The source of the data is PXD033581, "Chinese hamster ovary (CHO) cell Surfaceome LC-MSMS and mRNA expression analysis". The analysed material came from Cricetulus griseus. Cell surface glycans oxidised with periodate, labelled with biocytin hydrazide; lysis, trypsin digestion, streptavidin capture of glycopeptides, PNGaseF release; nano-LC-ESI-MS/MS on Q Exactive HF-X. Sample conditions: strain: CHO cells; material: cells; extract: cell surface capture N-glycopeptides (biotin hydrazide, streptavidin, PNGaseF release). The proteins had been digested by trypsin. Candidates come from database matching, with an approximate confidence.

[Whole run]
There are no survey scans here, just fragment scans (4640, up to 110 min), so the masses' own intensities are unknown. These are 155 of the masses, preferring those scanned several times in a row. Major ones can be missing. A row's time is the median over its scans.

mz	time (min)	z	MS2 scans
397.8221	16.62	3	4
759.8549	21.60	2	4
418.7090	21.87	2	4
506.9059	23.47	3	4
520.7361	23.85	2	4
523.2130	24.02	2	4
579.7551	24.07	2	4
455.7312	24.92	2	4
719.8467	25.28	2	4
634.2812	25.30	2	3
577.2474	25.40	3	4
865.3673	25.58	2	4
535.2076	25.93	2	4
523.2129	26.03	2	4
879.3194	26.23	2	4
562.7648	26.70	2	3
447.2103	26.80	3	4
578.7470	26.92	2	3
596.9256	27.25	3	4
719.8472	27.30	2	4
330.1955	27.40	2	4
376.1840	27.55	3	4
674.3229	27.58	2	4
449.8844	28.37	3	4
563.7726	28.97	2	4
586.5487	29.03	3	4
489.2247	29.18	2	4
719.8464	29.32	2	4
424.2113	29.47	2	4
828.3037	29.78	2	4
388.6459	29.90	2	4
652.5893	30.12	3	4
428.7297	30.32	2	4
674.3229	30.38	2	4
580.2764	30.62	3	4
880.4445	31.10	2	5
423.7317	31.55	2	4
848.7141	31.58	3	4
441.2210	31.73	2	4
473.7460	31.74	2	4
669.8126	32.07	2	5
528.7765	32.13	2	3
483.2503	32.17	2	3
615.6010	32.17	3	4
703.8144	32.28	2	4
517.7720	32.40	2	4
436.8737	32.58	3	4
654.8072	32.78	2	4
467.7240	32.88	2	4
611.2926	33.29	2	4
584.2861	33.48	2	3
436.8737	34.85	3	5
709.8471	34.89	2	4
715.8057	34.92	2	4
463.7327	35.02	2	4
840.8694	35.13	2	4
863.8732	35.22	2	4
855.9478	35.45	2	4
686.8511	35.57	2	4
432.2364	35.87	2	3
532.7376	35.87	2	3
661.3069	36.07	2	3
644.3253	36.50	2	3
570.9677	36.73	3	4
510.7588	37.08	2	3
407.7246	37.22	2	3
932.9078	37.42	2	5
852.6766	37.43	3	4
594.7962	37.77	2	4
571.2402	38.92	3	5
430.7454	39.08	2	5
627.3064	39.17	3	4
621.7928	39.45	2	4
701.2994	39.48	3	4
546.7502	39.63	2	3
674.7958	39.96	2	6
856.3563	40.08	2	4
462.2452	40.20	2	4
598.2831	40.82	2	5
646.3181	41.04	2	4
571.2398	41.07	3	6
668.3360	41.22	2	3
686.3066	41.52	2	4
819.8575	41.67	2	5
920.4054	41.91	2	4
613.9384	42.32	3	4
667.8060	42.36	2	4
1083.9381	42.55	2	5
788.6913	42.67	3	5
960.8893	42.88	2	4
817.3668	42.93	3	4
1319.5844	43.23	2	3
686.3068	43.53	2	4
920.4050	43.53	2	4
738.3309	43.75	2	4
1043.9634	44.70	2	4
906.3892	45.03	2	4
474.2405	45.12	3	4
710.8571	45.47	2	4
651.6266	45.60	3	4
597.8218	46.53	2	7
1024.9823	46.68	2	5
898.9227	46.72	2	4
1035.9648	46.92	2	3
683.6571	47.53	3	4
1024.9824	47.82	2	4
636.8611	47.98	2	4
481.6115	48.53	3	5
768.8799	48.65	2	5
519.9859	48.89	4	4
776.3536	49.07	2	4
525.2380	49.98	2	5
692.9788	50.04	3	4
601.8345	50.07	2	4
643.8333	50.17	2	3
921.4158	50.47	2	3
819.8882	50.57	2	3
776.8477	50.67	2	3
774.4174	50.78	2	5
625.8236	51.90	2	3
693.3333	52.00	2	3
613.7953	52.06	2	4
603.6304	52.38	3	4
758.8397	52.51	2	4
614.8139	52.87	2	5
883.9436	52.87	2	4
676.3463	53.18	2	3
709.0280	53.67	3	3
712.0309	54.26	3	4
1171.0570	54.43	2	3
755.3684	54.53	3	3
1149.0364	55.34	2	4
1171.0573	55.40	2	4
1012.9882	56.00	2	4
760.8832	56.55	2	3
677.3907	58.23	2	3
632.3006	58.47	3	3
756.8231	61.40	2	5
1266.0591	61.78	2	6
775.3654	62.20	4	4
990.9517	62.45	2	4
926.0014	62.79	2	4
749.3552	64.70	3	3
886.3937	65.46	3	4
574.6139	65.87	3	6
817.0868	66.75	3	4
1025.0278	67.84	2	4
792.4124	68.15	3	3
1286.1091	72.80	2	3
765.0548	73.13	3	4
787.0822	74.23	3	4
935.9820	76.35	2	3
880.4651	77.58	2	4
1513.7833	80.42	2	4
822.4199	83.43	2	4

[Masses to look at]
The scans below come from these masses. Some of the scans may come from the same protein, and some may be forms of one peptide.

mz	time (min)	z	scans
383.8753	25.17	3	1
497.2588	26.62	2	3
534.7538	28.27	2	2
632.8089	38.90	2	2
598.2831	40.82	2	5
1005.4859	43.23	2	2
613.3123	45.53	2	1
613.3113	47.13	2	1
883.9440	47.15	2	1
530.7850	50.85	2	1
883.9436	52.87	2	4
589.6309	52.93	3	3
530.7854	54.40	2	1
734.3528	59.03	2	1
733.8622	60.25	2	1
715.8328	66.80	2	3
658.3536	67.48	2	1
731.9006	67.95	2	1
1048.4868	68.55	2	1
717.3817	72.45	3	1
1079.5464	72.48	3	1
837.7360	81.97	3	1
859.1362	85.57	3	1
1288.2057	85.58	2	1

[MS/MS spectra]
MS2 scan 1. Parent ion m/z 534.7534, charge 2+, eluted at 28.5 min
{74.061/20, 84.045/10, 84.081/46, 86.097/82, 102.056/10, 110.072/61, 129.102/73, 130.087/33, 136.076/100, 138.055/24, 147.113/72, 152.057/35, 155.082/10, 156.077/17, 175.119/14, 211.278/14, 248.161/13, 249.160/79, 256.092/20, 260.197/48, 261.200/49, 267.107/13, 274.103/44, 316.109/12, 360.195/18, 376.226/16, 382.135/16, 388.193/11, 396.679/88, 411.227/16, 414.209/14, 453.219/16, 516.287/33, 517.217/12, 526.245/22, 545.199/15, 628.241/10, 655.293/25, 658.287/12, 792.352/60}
Proposed peptide: YIHEN(+0.98)YTK
Match confidence: high
Source protein: Procollagen-lysine,2-oxoglutarate 5-dioxygenase 1 (H671_2g5902, A0A061II70)
Peak annotations: 147.113: y1, 248.161: y2, 411.227: y3, 526.245: y4, 655.293: y5, 792.352: y6, 396.679: y6^2+, 453.219: y7^2+, 414.209: b3, 658.287: b5, 129.102: y1-H2O, 130.087: y1-NH3, 249.160: a2, 267.107: internal-HE, 382.135: internal-HEN(+0.98), 545.199: internal-HEN(+0.98)Y, 74.061: immonium T, 84.045: immonium E-H2O, 84.081: immonium K-NH3, 86.097: immonium L/I, 102.056: immonium E, 110.072: immonium H, 136.076: immonium Y

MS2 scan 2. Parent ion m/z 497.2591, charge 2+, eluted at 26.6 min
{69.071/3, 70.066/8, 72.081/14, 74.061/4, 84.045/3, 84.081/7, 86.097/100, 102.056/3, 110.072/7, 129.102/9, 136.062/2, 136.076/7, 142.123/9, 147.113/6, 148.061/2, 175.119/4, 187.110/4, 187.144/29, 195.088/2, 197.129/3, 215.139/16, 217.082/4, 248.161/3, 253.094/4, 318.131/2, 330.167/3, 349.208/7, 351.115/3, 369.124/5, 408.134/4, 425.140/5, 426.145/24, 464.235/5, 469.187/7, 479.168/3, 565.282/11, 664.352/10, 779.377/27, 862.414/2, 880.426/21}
Proposed peptide: ITN(+0.98)VTDTTK
Match confidence: high
Source protein: Tyrosine-protein phosphatase non-receptor type substrate 1 (I79_017158, G3I1A6)
Peak annotations: 147.113: y1, 248.161: y2, 349.208: y3, 464.235: y4, 565.282: y5, 664.352: y6, 779.377: y7, 880.426: y8, 215.139: b2, 330.167: b3, 129.102: y1-H2O, 862.414: y8-H2O, 197.129: b2-H2O, 187.144: a2, 217.082: internal-TN(+0.98), 318.131: internal-TDT, 72.081: immonium V, 74.061: immonium T, 84.081: immonium K-NH3, 86.097: immonium L/I

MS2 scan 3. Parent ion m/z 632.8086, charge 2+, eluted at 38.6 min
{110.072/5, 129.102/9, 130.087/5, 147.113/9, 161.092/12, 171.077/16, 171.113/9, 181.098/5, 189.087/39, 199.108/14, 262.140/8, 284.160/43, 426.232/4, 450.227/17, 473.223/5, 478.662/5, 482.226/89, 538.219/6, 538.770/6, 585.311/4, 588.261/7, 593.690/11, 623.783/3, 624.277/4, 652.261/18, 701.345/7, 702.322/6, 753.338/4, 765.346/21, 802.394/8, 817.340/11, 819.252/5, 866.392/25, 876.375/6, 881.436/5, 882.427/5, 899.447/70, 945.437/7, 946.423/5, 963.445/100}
Proposed peptide: TSIPTINM(+15.99)EN(+0.98)K
Match confidence: high
Source protein: Integrin alpha 3 (Itga3, A0A8C2MSN1)
Peak annotations: 147.113: y1, 262.140: y2, 538.219: y4, 652.261: y5, 765.346: y6, 866.392: y7, 963.445: y8, 482.226: y8^2+, 538.770: y9^2+, 189.087: b2, 129.102: y1-H2O, 130.087: y1-NH3, 588.261: y5-CH4SO, 701.345: y6-CH4SO, 802.394: y7-CH4SO, 899.447: y8-CH4SO, 945.437: y8-H2O, 946.423: y8-NH3, 450.227: y8-CH4SO^2+, 473.223: y8-H2O^2+, 171.077: b2-H2O, 284.160: b3-H2O, 161.092: a2, 171.113: internal-PT-CO, 181.098: internal-PT-H2O, 199.108: internal-PT, 426.232: internal-PTIN

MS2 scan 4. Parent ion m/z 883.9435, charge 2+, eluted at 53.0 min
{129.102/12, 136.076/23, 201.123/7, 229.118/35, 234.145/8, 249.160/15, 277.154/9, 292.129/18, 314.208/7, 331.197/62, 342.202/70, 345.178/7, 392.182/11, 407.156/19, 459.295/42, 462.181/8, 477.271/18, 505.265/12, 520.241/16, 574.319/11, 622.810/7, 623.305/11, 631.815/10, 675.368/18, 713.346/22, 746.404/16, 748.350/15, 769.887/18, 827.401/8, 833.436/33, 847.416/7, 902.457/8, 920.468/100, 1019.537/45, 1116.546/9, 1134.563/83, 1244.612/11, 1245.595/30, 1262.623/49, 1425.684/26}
Proposed peptide: LDLYQN(+0.98)VSSATDKPSK
Match confidence: high
Source protein: Equilibrative nucleoside transporter 1 isoform X7 (LOC100754792, A0A9J7EWK3)
Peak annotations: 234.145: y2, 331.197: y3, 459.295: y4, 574.319: y5, 675.368: y6, 746.404: y7, 833.436: y8, 920.468: y9, 1019.537: y10, 1134.563: y11, 1262.623: y12, 631.815: y12^2+, 1425.684: y13, 713.346: y13^2+, 769.887: y14^2+, 827.401: y15^2+, 229.118: b2, 342.202: b3, 505.265: b4, 748.350: b6, 847.416: b7, 129.102: y1-H2O, 902.457: y9-H2O, 1116.546: y11-H2O, 1244.612: y12-H2O, 1245.595: y12-NH3, 622.810: y12-H2O^2+, 623.305: y12-NH3^2+, 201.123: a2, 314.208: a3, 477.271: a4, 249.160: internal-LY-CO, 277.154: internal-LY, 292.129: internal-YQ, 345.178: internal-TDK, 392.182: internal-DLY, 407.156: internal-YQN(+0.98), 520.241: internal-DLYQ, 136.076: immonium Y

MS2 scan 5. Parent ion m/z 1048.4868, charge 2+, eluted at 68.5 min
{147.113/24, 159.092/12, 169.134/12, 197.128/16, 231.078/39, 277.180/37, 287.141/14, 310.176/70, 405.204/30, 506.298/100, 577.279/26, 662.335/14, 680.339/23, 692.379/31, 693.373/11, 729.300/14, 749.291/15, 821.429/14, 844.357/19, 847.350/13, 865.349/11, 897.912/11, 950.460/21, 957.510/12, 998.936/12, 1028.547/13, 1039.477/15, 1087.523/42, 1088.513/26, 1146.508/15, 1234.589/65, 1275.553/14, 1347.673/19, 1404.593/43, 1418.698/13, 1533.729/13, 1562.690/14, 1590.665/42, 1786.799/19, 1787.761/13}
Proposed peptide: VSN(+0.98)SSSDAIFHEEWPVYK
Match confidence: fairly high
Source protein: Tetraspanin (I79_002846, G3GYG8)
Peak annotations: 147.113: y1, 310.176: y2, 506.298: y4, 692.379: y5, 821.429: y6, 950.460: y7, 1087.523: y8, 1234.589: y9, 1347.673: y10, 1418.698: y11, 1533.729: y12, 897.912: y15^2+, 998.936: y17^2+, 749.291: b8, 1146.508: b11, 1275.553: b12, 1404.593: b13, 1590.665: b14, 844.357: b15^2+, 1786.799: b16, 1039.477: parent-H2O^2+, 169.134: internal-PV-CO, 197.128: internal-PV, 159.092: immonium W

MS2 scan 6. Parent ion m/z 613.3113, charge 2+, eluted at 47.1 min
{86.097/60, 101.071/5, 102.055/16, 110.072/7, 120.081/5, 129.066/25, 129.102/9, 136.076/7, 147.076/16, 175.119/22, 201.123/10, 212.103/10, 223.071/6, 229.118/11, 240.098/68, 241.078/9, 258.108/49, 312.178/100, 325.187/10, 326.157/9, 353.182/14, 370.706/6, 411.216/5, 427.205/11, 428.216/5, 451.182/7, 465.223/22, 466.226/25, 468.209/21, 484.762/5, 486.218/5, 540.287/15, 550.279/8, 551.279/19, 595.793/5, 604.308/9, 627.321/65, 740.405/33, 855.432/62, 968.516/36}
Proposed peptide: EQIN(+0.98)ISLDHR
Match confidence: high
Source protein: Procollagen-lysine,2-oxoglutarate 5-dioxygenase 1 (H671_2g5902, A0A061II70)
Peak annotations: 175.119: y1, 312.178: y2, 427.205: y3, 540.287: y4, 627.321: y5, 740.405: y6, 370.706: y6^2+, 855.432: y7, 428.216: y7^2+, 968.516: y8, 484.762: y8^2+, 258.108: b2, 486.218: b4, 240.098: b2-H2O, 353.182: b3-H2O, 468.209: b4-H2O, 102.055: a1, 604.308: parent-H2O^2+, 201.123: internal-IS, 229.118: internal-IN(+0.98), 86.097: immonium L/I, 101.071: immonium Q, 110.072: immonium H

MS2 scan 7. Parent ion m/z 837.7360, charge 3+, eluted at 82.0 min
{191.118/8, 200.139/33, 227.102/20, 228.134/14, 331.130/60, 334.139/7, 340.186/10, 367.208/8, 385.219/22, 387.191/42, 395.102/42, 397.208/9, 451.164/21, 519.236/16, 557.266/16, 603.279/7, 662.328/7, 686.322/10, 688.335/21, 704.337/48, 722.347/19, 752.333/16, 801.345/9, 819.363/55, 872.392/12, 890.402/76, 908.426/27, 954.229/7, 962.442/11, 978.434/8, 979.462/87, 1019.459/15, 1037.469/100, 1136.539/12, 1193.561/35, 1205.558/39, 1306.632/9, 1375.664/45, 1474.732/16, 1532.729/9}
Proposed peptide: NLDELHWAPELGVFADFGN(+0.98)HTK
Match confidence: fairly high
Source protein: Mannosyl-oligosaccharide glucosidase (Mogs, A0A9J7K0I4)
Peak annotations: 385.219: y3, 557.266: y5, 704.337: y6, 819.363: y7, 890.402: y8, 1037.469: y9, 519.236: y9^2+, 1136.539: y10, 1193.561: y11, 1306.632: y12, 1532.729: y14, 228.134: b2, 722.347: b6, 908.426: b7, 979.462: b8, 1205.558: b10, 603.279: b10^2+, 1375.664: b12, 688.335: b12^2+, 1474.732: b13, 367.208: y3-H2O, 686.322: y6-H2O, 801.345: y7-H2O, 872.392: y8-H2O, 1019.459: y9-H2O, 962.442: b8-NH3, 200.139: a2, 227.102: internal-PE, 334.139: internal-FAD, 340.186: internal-PEL, 397.208: internal-PELG

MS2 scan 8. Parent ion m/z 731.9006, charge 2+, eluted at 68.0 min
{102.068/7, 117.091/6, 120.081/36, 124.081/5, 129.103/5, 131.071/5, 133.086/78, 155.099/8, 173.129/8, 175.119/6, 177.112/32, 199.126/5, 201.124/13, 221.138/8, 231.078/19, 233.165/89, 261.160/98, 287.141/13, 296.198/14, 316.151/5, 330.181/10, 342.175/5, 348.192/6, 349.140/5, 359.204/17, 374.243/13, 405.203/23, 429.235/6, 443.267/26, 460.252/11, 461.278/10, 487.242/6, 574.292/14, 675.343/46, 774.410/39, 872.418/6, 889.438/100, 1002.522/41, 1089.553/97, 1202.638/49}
Proposed peptide: LFLSIN(+0.98)VTNTPSR
Match confidence: high
Source protein: Integrin alpha 3 (Itga3, A0A8C2MSN1)
Peak annotations: 175.119: y1, 359.204: y3, 460.252: y4, 574.292: y5, 675.343: y6, 774.410: y7, 889.438: y8, 1002.522: y9, 1089.553: y10, 1202.638: y11, 261.160: b2, 374.243: b3, 461.278: b4, 342.175: y3-NH3, 872.418: y8-NH3, 443.267: b4-H2O, 233.165: a2, 173.129: internal-LS-CO, 201.124: internal-LS, 316.151: internal-SIN(+0.98), 330.181: internal-FLS-H2O, 348.192: internal-FLS, 429.235: internal-LSIN(+0.98), 120.081: immonium F

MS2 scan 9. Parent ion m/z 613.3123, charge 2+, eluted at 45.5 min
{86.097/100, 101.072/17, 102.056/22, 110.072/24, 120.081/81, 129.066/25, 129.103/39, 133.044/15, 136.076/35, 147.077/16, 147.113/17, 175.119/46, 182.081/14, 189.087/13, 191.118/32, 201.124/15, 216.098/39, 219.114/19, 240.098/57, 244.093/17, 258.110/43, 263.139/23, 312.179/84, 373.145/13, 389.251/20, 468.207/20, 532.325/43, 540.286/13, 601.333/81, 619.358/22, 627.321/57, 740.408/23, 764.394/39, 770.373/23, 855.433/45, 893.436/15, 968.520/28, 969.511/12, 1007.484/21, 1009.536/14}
The same precursor as scan 6, but 2 min earlier. The peaks in common include scan 6's b2, y1, y2, y4, y5, y6, y7 and y8.
Proposed peptide: EQIN(+0.98)ISLDHR
Match confidence: high
Source protein: Procollagen-lysine,2-oxoglutarate 5-dioxygenase 1 (H671_2g5902, A0A061II70)
Peak annotations: 175.119: y1, 312.179: y2, 540.286: y4, 627.321: y5, 740.408: y6, 855.433: y7, 968.520: y8, 258.110: b2, 240.098: b2-H2O, 468.207: b4-H2O, 102.056: a1, 201.124: internal-IS, 86.097: immonium L/I, 101.072: immonium Q, 110.072: immonium H

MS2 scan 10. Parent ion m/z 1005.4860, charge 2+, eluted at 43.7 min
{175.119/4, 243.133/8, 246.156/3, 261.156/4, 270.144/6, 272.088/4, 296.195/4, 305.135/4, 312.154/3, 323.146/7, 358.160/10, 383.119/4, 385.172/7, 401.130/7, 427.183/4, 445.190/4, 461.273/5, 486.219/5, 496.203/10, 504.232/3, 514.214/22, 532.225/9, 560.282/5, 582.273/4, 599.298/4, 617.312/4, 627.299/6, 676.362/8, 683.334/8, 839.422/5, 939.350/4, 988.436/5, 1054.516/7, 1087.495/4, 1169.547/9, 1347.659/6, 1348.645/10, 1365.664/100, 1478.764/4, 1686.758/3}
Proposed peptide: IEN(+0.98)SSIPVN(+0.98)NTYSQTVNK
Match confidence: fairly high
Source protein: Tyrosine-protein phosphatase non-receptor type substrate 1 (I79_017158, G3I1A6)
Peak annotations: 261.156: y2, 461.273: y4, 676.362: y6, 839.422: y7, 1054.516: y9, 1169.547: y10, 1365.664: y12, 683.334: y12^2+, 1478.764: y13, 243.133: b2, 358.160: b3, 445.190: b4, 532.225: b5, 1347.659: y12-H2O, 1348.645: y12-NH3, 427.183: b4-H2O, 514.214: b5-H2O, 627.299: b6-H2O, 504.232: a5, 312.154: internal-PVN(+0.98)

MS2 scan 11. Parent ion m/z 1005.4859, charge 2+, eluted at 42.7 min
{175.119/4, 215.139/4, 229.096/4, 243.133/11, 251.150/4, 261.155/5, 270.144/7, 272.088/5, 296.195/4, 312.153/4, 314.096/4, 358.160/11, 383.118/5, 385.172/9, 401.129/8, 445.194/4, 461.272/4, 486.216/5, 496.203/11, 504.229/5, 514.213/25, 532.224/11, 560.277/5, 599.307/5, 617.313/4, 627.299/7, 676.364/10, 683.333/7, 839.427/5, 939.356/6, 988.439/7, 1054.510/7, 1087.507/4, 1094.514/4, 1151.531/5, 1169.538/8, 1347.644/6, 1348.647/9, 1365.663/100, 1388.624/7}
Same precursor as scan 10. Shared peaks include that scan's y2, y4, y6, y7, y9, y10, y12 and y12^2+.
Proposed peptide: IEN(+0.98)SSIPVN(+0.98)NTYSQTVNK
Match confidence: fairly high
Source protein: Tyrosine-protein phosphatase non-receptor type substrate 1 (I79_017158, G3I1A6)
Peak annotations: 261.155: y2, 461.272: y4, 676.364: y6, 839.427: y7, 1054.510: y9, 1169.538: y10, 1365.663: y12, 683.333: y12^2+, 243.133: b2, 358.160: b3, 445.194: b4, 532.224: b5, 1151.531: y10-H2O, 1347.644: y12-H2O, 1348.647: y12-NH3, 514.213: b5-H2O, 627.299: b6-H2O, 215.139: a2, 504.229: a5, 312.153: internal-PVN(+0.98)

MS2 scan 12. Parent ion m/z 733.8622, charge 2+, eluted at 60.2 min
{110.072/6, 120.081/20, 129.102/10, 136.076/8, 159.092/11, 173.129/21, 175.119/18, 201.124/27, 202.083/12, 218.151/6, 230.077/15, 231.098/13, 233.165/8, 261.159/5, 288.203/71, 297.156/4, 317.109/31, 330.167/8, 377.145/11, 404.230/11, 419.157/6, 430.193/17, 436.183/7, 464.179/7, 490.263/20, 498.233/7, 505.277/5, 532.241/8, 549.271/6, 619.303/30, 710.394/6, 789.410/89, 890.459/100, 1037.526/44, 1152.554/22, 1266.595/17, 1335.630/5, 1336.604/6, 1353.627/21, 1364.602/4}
Proposed peptide: ISNN(+0.98)FTGLESDLR
Match confidence: high
Source protein: Torsin-3A (Tor3a, A0A9J7G3X0)
Peak annotations: 175.119: y1, 288.203: y2, 490.263: y4, 619.303: y5, 789.410: y7, 890.459: y8, 1037.526: y9, 1152.554: y10, 1266.595: y11, 1353.627: y12, 201.124: b2, 430.193: b4, 1336.604: y12-NH3, 297.156: b3-H2O, 173.129: a2, 202.083: internal-SN, 230.077: internal-NN(+0.98), 317.109: internal-SNN(+0.98), 330.167: internal-LES, 377.145: internal-NN(+0.98)F, 464.179: internal-SNN(+0.98)F, 120.081: immonium F

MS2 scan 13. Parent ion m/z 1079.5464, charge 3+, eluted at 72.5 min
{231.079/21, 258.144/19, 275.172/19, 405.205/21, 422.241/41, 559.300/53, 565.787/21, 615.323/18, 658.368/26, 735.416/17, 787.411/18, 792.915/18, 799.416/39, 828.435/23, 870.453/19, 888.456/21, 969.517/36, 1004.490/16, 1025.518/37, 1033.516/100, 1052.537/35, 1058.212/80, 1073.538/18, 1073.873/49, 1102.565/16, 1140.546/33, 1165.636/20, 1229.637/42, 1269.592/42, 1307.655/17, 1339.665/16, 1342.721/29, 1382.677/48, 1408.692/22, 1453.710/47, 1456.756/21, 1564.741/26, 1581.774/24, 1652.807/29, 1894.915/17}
Proposed peptide: LGM(+15.99)RPLDAYPVLNQAQALEN(+0.98)HTEVHFQK
Match confidence: high
Source protein: Integrin alpha 3 (Itga3, A0A8C2MSN1)
Peak annotations: 275.172: y2, 422.241: y3, 559.300: y4, 658.368: y5, 787.411: y6, 888.456: y7, 1025.518: y8, 1140.546: y9, 1269.592: y10, 1382.677: y11, 1453.710: y12, 1581.774: y13, 1652.807: y14, 1894.915: y16, 1102.565: y19^2+, 799.416: b7, 870.453: b8, 1033.516: b9, 565.787: b10^2+, 1229.637: b11, 615.323: b11^2+, 1342.721: b12, 1456.756: b13, 792.915: b14^2+, 828.435: b15^2+, 1339.665: b24^2+, 258.144: y2-NH3, 1564.741: y13-NH3, 735.416: b7-CH4SO, 969.517: b9-CH4SO, 1165.636: b11-CH4SO, 1058.212: parent-CH4SO^3+, 1073.538: parent-H2O^3+, 1073.873: parent-NH3^3+

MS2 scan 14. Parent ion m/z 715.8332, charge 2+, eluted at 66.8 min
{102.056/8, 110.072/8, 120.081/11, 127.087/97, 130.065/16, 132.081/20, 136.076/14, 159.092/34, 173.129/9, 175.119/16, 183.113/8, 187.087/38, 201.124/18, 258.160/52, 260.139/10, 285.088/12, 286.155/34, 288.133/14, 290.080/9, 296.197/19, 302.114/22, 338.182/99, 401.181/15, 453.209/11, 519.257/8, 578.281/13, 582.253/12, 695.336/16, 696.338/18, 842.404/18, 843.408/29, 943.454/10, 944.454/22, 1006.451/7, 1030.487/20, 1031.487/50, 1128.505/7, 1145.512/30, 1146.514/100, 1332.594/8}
Proposed peptide: VWN(+0.98)STFIEDYR
Match confidence: high
Source protein: Integrin alpha 3 (Itga3, A0A8C2MSN1)
Peak annotations: 175.119: y1, 338.182: y2, 453.209: y3, 582.253: y4, 695.336: y5, 842.404: y6, 943.454: y7, 1030.487: y8, 1145.512: y9, 286.155: b2, 401.181: b3, 258.160: a2, 302.114: internal-WN(+0.98), 102.056: immonium E, 120.081: immonium F, 136.076: immonium Y, 159.092: immonium W

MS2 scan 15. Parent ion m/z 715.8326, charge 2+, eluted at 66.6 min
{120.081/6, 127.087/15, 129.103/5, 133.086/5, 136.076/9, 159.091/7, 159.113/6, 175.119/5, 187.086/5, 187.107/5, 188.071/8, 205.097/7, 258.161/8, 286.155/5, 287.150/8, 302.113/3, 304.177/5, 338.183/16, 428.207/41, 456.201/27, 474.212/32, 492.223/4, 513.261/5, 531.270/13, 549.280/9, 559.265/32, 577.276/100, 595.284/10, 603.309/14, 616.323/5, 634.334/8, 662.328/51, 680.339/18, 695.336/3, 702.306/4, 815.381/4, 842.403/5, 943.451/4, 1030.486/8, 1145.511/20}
Same precursor as scan 14 and at about the same time. The peaks in common include that scan's b2, y1, y2, y5, y6, y7, y8 and y9.
Proposed peptide: VWN(+0.98)STFIEDYR
Match confidence: high
Source protein: Integrin alpha 3 (Itga3, A0A8C2MSN1)
Peak annotations: 175.119: y1, 338.183: y2, 695.336: y5, 842.403: y6, 943.451: y7, 1030.486: y8, 1145.511: y9, 286.155: b2, 258.161: a2, 120.081: immonium F, 136.076: immonium Y, 159.091: immonium W

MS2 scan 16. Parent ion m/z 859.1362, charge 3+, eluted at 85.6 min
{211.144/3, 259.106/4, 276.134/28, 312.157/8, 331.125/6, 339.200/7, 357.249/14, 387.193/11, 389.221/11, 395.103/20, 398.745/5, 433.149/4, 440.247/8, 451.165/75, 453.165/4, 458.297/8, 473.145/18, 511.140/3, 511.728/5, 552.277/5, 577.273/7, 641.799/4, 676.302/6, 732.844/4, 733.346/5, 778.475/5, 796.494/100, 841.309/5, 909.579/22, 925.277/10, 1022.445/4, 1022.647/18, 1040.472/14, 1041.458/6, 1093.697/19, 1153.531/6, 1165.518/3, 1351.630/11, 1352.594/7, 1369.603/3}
Proposed peptide: FQIYSN(+0.98)QSALESLALIPLQTPLK
Match confidence: fairly high
Source protein: Phospholipid transfer protein (Pltp, G3H8V4)
Peak annotations: 357.249: y3, 458.297: y4, 796.494: y7, 398.745: y7^2+, 909.579: y8, 1022.647: y9, 1093.697: y10, 276.134: b2, 389.221: b3, 552.277: b4, 1040.472: b9, 1153.531: b10, 1369.603: b12, 778.475: y7-H2O, 259.106: b2-NH3, 1022.445: b9-H2O, 1351.630: b12-H2O, 1352.594: b12-NH3, 211.144: internal-IP, 331.125: internal-SN(+0.98)Q, 339.200: internal-PLQ, 440.247: internal-PLQT

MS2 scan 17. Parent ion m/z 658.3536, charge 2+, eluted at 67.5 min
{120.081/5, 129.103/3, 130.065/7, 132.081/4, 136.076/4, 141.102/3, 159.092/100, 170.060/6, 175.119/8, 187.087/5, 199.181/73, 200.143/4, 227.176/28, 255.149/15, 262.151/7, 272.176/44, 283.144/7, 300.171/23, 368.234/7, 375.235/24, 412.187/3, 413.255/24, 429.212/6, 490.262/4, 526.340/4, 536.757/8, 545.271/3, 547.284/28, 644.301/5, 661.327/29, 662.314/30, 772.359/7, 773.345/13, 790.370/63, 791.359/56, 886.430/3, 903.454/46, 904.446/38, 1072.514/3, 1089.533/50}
Proposed peptide: LIWLENGN(+0.98)ISR
Match confidence: high
Source protein: Tyrosine-protein phosphatase non-receptor type substrate 1 (I79_017158, G3I1A6)
Peak annotations: 175.119: y1, 262.151: y2, 375.235: y3, 490.262: y4, 547.284: y5, 661.327: y6, 790.370: y7, 903.454: y8, 1089.533: y9, 545.271: y9^2+, 227.176: b2, 413.255: b3, 526.340: b4, 644.301: y6-NH3, 772.359: y7-H2O, 773.345: y7-NH3, 886.430: y8-NH3, 1072.514: y9-NH3, 536.757: y9-NH3^2+, 199.181: a2, 272.176: internal-IW-CO, 300.171: internal-IW, 429.212: internal-WLE, 159.092: immonium W

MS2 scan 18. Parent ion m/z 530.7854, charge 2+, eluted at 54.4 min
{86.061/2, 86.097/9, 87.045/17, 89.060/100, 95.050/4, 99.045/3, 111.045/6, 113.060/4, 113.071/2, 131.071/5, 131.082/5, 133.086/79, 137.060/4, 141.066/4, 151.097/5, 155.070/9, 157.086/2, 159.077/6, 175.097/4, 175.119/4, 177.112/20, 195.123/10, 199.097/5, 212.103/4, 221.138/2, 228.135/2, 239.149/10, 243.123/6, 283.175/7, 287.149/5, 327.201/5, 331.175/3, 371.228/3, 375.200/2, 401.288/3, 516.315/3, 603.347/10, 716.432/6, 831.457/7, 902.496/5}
Proposed peptide: GTAN(+0.98)LSDIIR
Match confidence: high
Source protein: Tyrosine-protein phosphatase non-receptor type substrate 1 (I79_017158, G3I1A6)
Peak annotations: 175.119: y1, 401.288: y3, 516.315: y4, 603.347: y5, 716.432: y6, 831.457: y7, 902.496: y8, 159.077: b2, 141.066: b2-H2O, 212.103: b3-H2O, 131.082: a2, 86.097: immonium L/I

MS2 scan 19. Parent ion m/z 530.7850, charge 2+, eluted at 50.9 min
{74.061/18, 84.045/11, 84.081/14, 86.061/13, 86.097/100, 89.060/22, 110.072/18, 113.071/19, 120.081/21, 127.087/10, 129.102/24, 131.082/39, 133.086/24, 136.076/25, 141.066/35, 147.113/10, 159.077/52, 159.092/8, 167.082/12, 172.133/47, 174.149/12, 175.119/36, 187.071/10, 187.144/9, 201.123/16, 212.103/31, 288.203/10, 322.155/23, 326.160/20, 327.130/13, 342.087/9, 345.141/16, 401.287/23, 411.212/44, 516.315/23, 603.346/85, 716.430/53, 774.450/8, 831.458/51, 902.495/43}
Same precursor as scan 18, but 4 min earlier. Shared peaks include that scan's b2, y1, y3, y4, y5, y6, y7 and y8.
Proposed peptide: GTAN(+0.98)LSDIIR
Match confidence: high
Source protein: Tyrosine-protein phosphatase non-receptor type substrate 1 (I79_017158, G3I1A6)
Peak annotations: 175.119: y1, 288.203: y2, 401.287: y3, 516.315: y4, 603.346: y5, 716.430: y6, 831.458: y7, 902.495: y8, 159.077: b2, 345.141: b4, 141.066: b2-H2O, 212.103: b3-H2O, 327.130: b4-H2O, 131.082: a2, 187.071: internal-AN(+0.98), 201.123: internal-LS, 74.061: immonium T, 86.097: immonium L/I

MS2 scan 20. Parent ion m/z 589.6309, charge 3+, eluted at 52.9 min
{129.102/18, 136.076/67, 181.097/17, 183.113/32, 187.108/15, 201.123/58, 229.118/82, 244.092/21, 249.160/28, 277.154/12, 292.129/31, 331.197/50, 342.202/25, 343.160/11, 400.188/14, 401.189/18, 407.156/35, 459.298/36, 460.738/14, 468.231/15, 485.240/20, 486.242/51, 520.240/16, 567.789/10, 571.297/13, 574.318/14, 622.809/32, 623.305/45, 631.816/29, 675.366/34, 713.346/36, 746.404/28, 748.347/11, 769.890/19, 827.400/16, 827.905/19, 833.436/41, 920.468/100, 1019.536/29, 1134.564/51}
The same neutral mass as scan 4, at another charge and at about the same time. The peaks in common include that scan's y8, y9, y10, y11, y12^2+, y13^2+, y14^2+ and y15^2+.
Proposed peptide: LDLYQN(+0.98)VSSATDKPSK
Match confidence: high
Source protein: Equilibrative nucleoside transporter 1 isoform X7 (LOC100754792, A0A9J7EWK3)
Peak annotations: 331.197: y3, 574.318: y5, 675.366: y6, 746.404: y7, 833.436: y8, 920.468: y9, 460.738: y9^2+, 1019.536: y10, 1134.564: y11, 567.789: y11^2+, 631.816: y12^2+, 713.346: y13^2+, 769.890: y14^2+, 827.400: y15^2+, 229.118: b2, 342.202: b3, 748.347: b6, 129.102: y1-H2O, 622.809: y12-H2O^2+, 623.305: y12-NH3^2+, 201.123: a2, 187.108: internal-VS, 244.092: internal-QN(+0.98), 249.160: internal-LY-CO, 277.154: internal-LY, 292.129: internal-YQ, 343.160: internal-QN(+0.98)V, 407.156: internal-YQN(+0.98), 520.240: internal-DLYQ, 136.076: immonium Y, 827.905: y15^2+ isotope

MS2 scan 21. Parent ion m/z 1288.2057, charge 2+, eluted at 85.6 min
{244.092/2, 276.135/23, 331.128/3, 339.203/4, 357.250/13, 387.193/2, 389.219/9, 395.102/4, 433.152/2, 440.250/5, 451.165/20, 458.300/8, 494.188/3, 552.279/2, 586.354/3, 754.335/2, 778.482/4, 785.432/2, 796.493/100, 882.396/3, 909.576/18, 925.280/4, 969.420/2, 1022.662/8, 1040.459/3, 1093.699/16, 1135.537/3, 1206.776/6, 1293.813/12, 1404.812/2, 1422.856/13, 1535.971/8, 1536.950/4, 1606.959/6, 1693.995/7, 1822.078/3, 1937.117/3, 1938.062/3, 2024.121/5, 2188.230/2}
Same neutral mass as scan 16, at another charge and at about the same time. Shared peaks include that scan's b4, b9, y3, y4, y7, y8, y9 and y10.
Proposed peptide: FQIYSN(+0.98)QSALESLALIPLQTPLK
Match confidence: high
Source protein: Phospholipid transfer protein (Pltp, G3H8V4)
Peak annotations: 357.250: y3, 458.300: y4, 586.354: y5, 796.493: y7, 909.576: y8, 1022.662: y9, 1093.699: y10, 1206.776: y11, 1293.813: y12, 1422.856: y13, 1535.971: y14, 1606.959: y15, 1693.995: y16, 1822.078: y17, 1937.117: y18, 2024.121: y19, 276.135: b2, 389.219: b3, 552.279: b4, 754.335: b6, 882.396: b7, 969.420: b8, 1040.459: b9, 778.482: y7-H2O, 1135.537: b10-H2O, 244.092: internal-N(+0.98)Q, 339.203: internal-PLQ, 440.250: internal-PLQT, 494.188: internal-YSN(+0.98)Q

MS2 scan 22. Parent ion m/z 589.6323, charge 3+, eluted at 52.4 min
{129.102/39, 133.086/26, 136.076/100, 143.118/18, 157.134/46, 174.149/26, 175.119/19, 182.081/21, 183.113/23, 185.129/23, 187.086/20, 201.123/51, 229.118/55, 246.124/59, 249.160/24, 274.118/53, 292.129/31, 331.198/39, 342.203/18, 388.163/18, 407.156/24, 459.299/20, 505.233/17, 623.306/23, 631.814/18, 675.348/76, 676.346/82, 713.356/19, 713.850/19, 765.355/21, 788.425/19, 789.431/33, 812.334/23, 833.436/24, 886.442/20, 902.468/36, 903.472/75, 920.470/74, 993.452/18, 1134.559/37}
The same neutral mass as scan 4, in a different charge state. Recurring here: scan 4's b3, y3, y4, y8, y9, y11, y12^2+ and y13^2+.
Proposed peptide: LDLYQN(+0.98)VSSATDKPSK
Match confidence: fairly high
Source protein: Equilibrative nucleoside transporter 1 isoform X7 (LOC100754792, A0A9J7EWK3)
Peak annotations: 331.198: y3, 459.299: y4, 833.436: y8, 920.470: y9, 1134.559: y11, 631.814: y12^2+, 713.356: y13^2+, 229.118: b2, 342.203: b3, 129.102: y1-H2O, 902.468: y9-H2O, 623.306: y12-NH3^2+, 201.123: a2, 407.156: internal-YQN(+0.98), 136.076: immonium Y

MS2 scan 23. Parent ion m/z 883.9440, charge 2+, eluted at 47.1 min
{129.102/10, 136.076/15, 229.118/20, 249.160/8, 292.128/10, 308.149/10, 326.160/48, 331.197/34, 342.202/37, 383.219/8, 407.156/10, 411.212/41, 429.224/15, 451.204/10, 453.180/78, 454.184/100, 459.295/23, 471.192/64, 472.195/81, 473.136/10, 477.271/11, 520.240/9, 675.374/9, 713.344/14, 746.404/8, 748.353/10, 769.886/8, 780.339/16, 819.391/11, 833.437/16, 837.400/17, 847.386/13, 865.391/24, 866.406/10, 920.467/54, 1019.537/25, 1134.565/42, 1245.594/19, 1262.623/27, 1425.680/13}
The same precursor as scan 4, but 6 min earlier. Recurring here: scan 4's y8, y9, y10, y11, y12, y13, y13^2+ and y14^2+.
Proposed peptide: LDLYQN(+0.98)VSSATDKPSK
Match confidence: high
Source protein: Equilibrative nucleoside transporter 1 isoform X7 (LOC100754792, A0A9J7EWK3)
Peak annotations: 331.197: y3, 459.295: y4, 746.404: y7, 833.437: y8, 920.467: y9, 1019.537: y10, 1134.565: y11, 1262.623: y12, 1425.680: y13, 713.344: y13^2+, 769.886: y14^2+, 229.118: b2, 342.202: b3, 748.353: b6, 129.102: y1-H2O, 1245.594: y12-NH3, 407.156: internal-YQN(+0.98), 520.240: internal-DLYQ, 136.076: immonium Y

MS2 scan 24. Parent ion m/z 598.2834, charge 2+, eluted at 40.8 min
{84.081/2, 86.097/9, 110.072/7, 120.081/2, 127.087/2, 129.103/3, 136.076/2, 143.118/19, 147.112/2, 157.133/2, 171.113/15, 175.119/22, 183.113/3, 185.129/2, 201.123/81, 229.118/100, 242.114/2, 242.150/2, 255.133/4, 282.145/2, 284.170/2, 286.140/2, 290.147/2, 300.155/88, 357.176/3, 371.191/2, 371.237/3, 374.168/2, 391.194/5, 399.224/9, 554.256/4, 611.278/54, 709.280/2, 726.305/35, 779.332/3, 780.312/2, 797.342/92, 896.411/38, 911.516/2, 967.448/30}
Proposed peptide: DLAVADGYTN(+0.98)R
Match confidence: high
Source protein: Integrin alpha 3 (Itga3, A0A8C2MSN1)
Peak annotations: 175.119: y1, 290.147: y2, 391.194: y3, 554.256: y4, 611.278: y5, 726.305: y6, 797.342: y7, 896.411: y8, 967.448: y9, 229.118: b2, 300.155: b3, 399.224: b4, 374.168: y3-NH3, 709.280: y6-NH3, 779.332: y7-H2O, 780.312: y7-NH3, 282.145: b3-H2O, 201.123: a2, 143.118: internal-AV-CO, 157.133: internal-LA-CO, 171.113: internal-AV, 185.129: internal-LA, 242.150: internal-AVA, 286.140: internal-VAD, 357.176: internal-AVAD, 86.097: immonium L/I, 136.076: immonium Y

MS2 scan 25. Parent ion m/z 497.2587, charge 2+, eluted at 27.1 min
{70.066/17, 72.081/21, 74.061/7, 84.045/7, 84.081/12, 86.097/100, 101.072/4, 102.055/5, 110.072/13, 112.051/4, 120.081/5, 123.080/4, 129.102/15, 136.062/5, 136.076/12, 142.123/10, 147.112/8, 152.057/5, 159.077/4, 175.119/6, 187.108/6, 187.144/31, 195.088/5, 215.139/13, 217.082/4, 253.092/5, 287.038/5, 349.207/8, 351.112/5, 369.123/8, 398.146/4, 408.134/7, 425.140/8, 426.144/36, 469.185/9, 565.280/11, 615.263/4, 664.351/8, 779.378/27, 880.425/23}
The same precursor as scan 2. Recurring here: scan 2's b2, y1, y3, y5, y6, y7 and y8.
Proposed peptide: ITN(+0.98)VTDTTK
Match confidence: high
Source protein: Tyrosine-protein phosphatase non-receptor type substrate 1 (I79_017158, G3I1A6)
Peak annotations: 147.112: y1, 349.207: y3, 565.280: y5, 664.351: y6, 779.378: y7, 880.425: y8, 215.139: b2, 129.102: y1-H2O, 187.144: a2, 217.082: internal-TN(+0.98), 72.081: immonium V, 74.061: immonium T, 84.081: immonium K-NH3, 86.097: immonium L/I

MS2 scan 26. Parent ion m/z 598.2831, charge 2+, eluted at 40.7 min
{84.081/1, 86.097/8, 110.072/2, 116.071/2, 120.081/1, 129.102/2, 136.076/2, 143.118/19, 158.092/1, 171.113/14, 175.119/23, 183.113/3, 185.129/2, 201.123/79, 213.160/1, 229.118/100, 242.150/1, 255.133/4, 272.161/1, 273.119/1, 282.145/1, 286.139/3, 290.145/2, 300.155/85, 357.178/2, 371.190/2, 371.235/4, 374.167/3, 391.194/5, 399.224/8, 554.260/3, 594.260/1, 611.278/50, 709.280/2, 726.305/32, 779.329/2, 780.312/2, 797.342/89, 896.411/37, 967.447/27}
Same precursor as scan 24 and at about the same time. Shared peaks include scan 24's y2, y3, y4, y5, y6, y7, y8 and y9.
Proposed peptide: DLAVADGYTN(+0.98)R
Match confidence: high
Source protein: Integrin alpha 3 (Itga3, A0A8C2MSN1)
Peak annotations: 175.119: y1, 290.145: y2, 391.194: y3, 554.260: y4, 611.278: y5, 726.305: y6, 797.342: y7, 896.411: y8, 967.447: y9, 229.118: b2, 300.155: b3, 399.224: b4, 158.092: y1-NH3, 273.119: y2-NH3, 374.167: y3-NH3, 709.280: y6-NH3, 779.329: y7-H2O, 780.312: y7-NH3, 282.145: b3-H2O, 201.123: a2, 272.161: a3, 143.118: internal-AV-CO, 171.113: internal-AV, 185.129: internal-LA, 242.150: internal-AVA, 286.139: internal-VAD, 357.178: internal-AVAD, 86.097: immonium L/I, 136.076: immonium Y

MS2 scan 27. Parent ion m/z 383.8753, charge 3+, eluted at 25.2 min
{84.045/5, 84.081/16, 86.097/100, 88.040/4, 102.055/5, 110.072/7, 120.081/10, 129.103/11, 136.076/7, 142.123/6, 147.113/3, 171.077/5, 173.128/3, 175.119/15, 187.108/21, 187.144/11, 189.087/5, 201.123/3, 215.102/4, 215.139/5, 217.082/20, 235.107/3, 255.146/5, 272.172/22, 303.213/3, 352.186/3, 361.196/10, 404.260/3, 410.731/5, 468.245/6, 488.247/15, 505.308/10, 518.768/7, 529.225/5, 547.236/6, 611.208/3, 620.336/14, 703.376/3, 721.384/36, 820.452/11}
Against scan 2, the neutral mass is about 156.10 Da heavier. The peaks in common include that scan's b2. Shifted by that mass: scan 2's y1 to 303.213 (y2 here), y2 to 404.260 (y3 here), y3 to 505.308 (y4 here), y4 to 620.336 (y5 here), y5 to 721.384 (y6 here).
Proposed peptide: ITN(+0.98)VTDTTKR
Match confidence: high
Source protein: Tyrosine-protein phosphatase non-receptor type substrate 1 (I79_017158, G3I1A6)
Peak annotations: 175.119: y1, 303.213: y2, 404.260: y3, 505.308: y4, 620.336: y5, 721.384: y6, 361.196: y6^2+, 820.452: y7, 410.731: y7^2+, 468.245: y8^2+, 518.768: y9^2+, 215.139: b2, 703.376: y6-H2O, 352.186: y6-H2O^2+, 187.144: a2, 173.128: internal-VT-CO, 187.108: internal-N(+0.98)V-CO, 189.087: internal-TN(+0.98)-CO, 201.123: internal-VT, 215.102: internal-N(+0.98)V, 217.082: internal-TN(+0.98), 84.081: immonium K-NH3, 86.097: immonium L/I, 88.040: immonium D

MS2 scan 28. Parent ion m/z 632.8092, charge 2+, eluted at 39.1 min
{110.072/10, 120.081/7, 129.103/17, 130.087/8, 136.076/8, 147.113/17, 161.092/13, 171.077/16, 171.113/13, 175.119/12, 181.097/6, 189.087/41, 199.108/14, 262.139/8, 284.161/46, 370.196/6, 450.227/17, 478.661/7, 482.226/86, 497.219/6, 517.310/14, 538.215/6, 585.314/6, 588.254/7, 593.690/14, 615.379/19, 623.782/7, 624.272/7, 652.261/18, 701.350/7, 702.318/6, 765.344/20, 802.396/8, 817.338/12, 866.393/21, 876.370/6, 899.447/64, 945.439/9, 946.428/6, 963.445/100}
The same precursor as scan 3. Recurring here: that scan's y1, y2, y4, y5, y6, y7, y8 and y8^2+.
Proposed peptide: TSIPTINM(+15.99)EN(+0.98)K
Match confidence: high
Source protein: Integrin alpha 3 (Itga3, A0A8C2MSN1)
Peak annotations: 147.113: y1, 262.139: y2, 538.215: y4, 652.261: y5, 765.344: y6, 866.393: y7, 963.445: y8, 482.226: y8^2+, 189.087: b2, 129.103: y1-H2O, 130.087: y1-NH3, 701.350: y6-CH4SO, 802.396: y7-CH4SO, 899.447: y8-CH4SO, 945.439: y8-H2O, 450.227: y8-CH4SO^2+, 171.077: b2-H2O, 284.161: b3-H2O, 161.092: a2, 171.113: internal-PT-CO, 181.097: internal-PT-H2O, 199.108: internal-PT, 702.318: internal-PTINM(+15.99)E

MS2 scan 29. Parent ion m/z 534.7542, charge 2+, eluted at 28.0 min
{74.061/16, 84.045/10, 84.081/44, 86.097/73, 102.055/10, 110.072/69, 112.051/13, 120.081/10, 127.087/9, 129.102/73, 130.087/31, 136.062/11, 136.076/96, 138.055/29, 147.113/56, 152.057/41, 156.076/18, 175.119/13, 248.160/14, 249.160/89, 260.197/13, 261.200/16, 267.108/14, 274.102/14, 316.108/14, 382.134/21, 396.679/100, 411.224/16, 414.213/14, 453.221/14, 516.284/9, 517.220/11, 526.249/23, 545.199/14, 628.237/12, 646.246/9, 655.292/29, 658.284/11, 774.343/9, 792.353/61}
The same precursor as scan 1. The peaks in common include scan 1's y1, y2, y3, y4, y5, y6, y6^2+ and y7^2+.
Proposed peptide: YIHEN(+0.98)YTK
Match confidence: high
Source protein: Procollagen-lysine,2-oxoglutarate 5-dioxygenase 1 (H671_2g5902, A0A061II70)
Peak annotations: 147.113: y1, 248.160: y2, 411.224: y3, 526.249: y4, 655.292: y5, 792.353: y6, 396.679: y6^2+, 453.221: y7^2+, 414.213: b3, 658.284: b5, 129.102: y1-H2O, 130.087: y1-NH3, 774.343: y6-H2O, 249.160: a2, 267.108: internal-HE, 382.134: internal-HEN(+0.98), 545.199: internal-HEN(+0.98)Y, 74.061: immonium T, 84.045: immonium E-H2O, 84.081: immonium K-NH3, 86.097: immonium L/I, 102.055: immonium E, 110.072: immonium H, 136.076: immonium Y

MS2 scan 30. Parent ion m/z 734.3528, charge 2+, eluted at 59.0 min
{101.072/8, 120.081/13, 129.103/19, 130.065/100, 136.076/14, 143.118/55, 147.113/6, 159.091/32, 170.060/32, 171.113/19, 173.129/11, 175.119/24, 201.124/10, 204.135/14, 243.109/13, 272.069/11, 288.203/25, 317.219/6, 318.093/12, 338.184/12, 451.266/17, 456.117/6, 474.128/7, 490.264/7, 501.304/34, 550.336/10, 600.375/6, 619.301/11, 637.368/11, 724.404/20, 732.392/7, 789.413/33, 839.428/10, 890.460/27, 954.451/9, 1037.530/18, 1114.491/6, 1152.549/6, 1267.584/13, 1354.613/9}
Against scan 12, this peptide measures about 0.98 Da heavier. The peaks in common include scan 12's y1, y2, y4, y5, y7, y8, y9 and y10. Shifted by that mass: that scan's y11 to 1267.584, y12 to 1354.613.
Proposed peptide: ISN(+0.98)N(+0.98)FTGLESDLR
Match confidence: high
Source protein: Torsin-3A (Tor3a, A0A9J7G3X0)
Peak annotations: 175.119: y1, 288.203: y2, 490.264: y4, 619.301: y5, 732.392: y6, 789.413: y7, 890.460: y8, 1037.530: y9, 1152.549: y10, 1267.584: y11, 1354.613: y12, 201.124: b2, 173.129: a2, 318.093: internal-SN(+0.98)N(+0.98), 120.081: immonium F

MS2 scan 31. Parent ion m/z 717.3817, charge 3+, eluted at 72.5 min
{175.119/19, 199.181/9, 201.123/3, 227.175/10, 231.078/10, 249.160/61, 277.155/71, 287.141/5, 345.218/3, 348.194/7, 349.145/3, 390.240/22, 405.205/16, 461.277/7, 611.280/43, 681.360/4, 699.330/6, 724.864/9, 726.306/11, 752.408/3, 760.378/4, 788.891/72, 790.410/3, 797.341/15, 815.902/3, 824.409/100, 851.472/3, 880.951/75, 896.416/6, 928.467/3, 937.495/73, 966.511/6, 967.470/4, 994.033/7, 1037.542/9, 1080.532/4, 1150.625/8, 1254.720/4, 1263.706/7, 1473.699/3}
Against scan 24, the neutral mass is about 954.57 Da heavier. Recurring here: that scan's y1, y5, y6, y7 and y8. Shifted by that mass: scan 24's b3 to 1254.720 (b12 here).
Proposed peptide: YLLLAGAPRDLAVADGYTN(+0.98)R
Match confidence: fairly high
Source protein: Integrin alpha 3 (Itga3, A0A8C2MSN1)
Peak annotations: 175.119: y1, 611.280: y5, 726.306: y6, 797.341: y7, 896.416: y8, 1080.532: y10, 724.864: y13^2+, 760.378: y14^2+, 788.891: y15^2+, 824.409: y16^2+, 880.951: y17^2+, 937.495: y18^2+, 994.033: y19^2+, 277.155: b2, 390.240: b3, 1254.720: b12, 815.902: y16-NH3^2+, 249.160: a2, 199.181: internal-LL-CO, 227.175: internal-LL

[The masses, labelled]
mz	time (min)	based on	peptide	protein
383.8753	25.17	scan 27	ITN(+0.98)VTDTTKR	Tyrosine-protein phosphatase non-receptor type substrate 1 (G3I1A6)
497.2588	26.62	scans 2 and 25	ITN(+0.98)VTDTTK	Tyrosine-protein phosphatase non-receptor type substrate 1 (G3I1A6)
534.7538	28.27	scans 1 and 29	YIHEN(+0.98)YTK	Procollagen-lysine,2-oxoglutarate 5-dioxygenase 1 (A0A061II70)
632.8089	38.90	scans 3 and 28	TSIPTINM(+15.99)EN(+0.98)K	Itga3
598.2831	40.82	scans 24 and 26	DLAVADGYTN(+0.98)R	Itga3
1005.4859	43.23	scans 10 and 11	IEN(+0.98)SSIPVN(+0.98)NTYSQTVNK	Tyrosine-protein phosphatase non-receptor type substrate 1 (G3I1A6)
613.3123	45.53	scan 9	EQIN(+0.98)ISLDHR	Procollagen-lysine,2-oxoglutarate 5-dioxygenase 1 (A0A061II70)
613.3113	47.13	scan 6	EQIN(+0.98)ISLDHR	Procollagen-lysine,2-oxoglutarate 5-dioxygenase 1 (A0A061II70)
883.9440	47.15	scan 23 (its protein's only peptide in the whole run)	LDLYQN(+0.98)VSSATDKPSK	Equilibrative nucleoside transporter 1 isoform X7 (A0A9J7EWK3) (rests on one peptide)
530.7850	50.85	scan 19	GTAN(+0.98)LSDIIR	Tyrosine-protein phosphatase non-receptor type substrate 1 (G3I1A6)
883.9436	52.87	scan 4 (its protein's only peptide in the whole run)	LDLYQN(+0.98)VSSATDKPSK	Equilibrative nucleoside transporter 1 isoform X7 (A0A9J7EWK3) (rests on one peptide)
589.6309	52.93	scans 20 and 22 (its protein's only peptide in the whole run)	LDLYQN(+0.98)VSSATDKPSK	Equilibrative nucleoside transporter 1 isoform X7 (A0A9J7EWK3) (rests on one peptide)
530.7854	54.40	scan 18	GTAN(+0.98)LSDIIR	Tyrosine-protein phosphatase non-receptor type substrate 1 (G3I1A6)
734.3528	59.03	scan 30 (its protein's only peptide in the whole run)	ISN(+0.98)N(+0.98)FTGLESDLR	Tor3a (rests on one peptide)
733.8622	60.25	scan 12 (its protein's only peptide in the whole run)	ISNN(+0.98)FTGLESDLR	Tor3a (rests on one peptide)
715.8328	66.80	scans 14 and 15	VWN(+0.98)STFIEDYR	Itga3
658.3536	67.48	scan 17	LIWLENGN(+0.98)ISR	Tyrosine-protein phosphatase non-receptor type substrate 1 (G3I1A6)
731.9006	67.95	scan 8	LFLSIN(+0.98)VTNTPSR	Itga3
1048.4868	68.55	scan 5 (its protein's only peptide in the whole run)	VSN(+0.98)SSSDAIFHEEWPVYK	Tetraspanin (G3GYG8) (rests on one peptide)
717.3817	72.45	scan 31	YLLLAGAPRDLAVADGYTN(+0.98)R	Itga3
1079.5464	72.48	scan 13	LGM(+15.99)RPLDAYPVLNQAQALEN(+0.98)HTEVHFQK	Itga3
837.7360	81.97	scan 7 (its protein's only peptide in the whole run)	NLDELHWAPELGVFADFGN(+0.98)HTK	Mogs (rests on one peptide)
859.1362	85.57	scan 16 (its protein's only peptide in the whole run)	FQIYSN(+0.98)QSALESLALIPLQTPLK	Pltp (rests on one peptide)
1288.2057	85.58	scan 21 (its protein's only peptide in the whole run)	FQIYSN(+0.98)QSALESLALIPLQTPLK	Pltp (rests on one peptide)

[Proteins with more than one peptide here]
- Scans 1, 6, 9 and 29: 2 peptides of Procollagen-lysine,2-oxoglutarate 5-dioxygenase 1 (H671_2g5902, A0A061II70). These scans cover residues 50-59 and 390-397 of its 1153 residues.
- Scans 2, 10, 11, 17, 18, 19, 25 and 27: 5 peptides of Tyrosine-protein phosphatase non-receptor type substrate 1 (I79_017158, G3I1A6). These scans cover residues 100-109, 251-260 and 294-322 of its 522 residues.
- Scans 3, 8, 13, 14, 15, 24, 26, 28 and 31: 6 peptides of Integrin alpha 3 (Itga3, A0A8C2MSN1). These scans cover residues 68-87, 586-613, 651-663, 933-943 and 960-970 of its 1066 residues.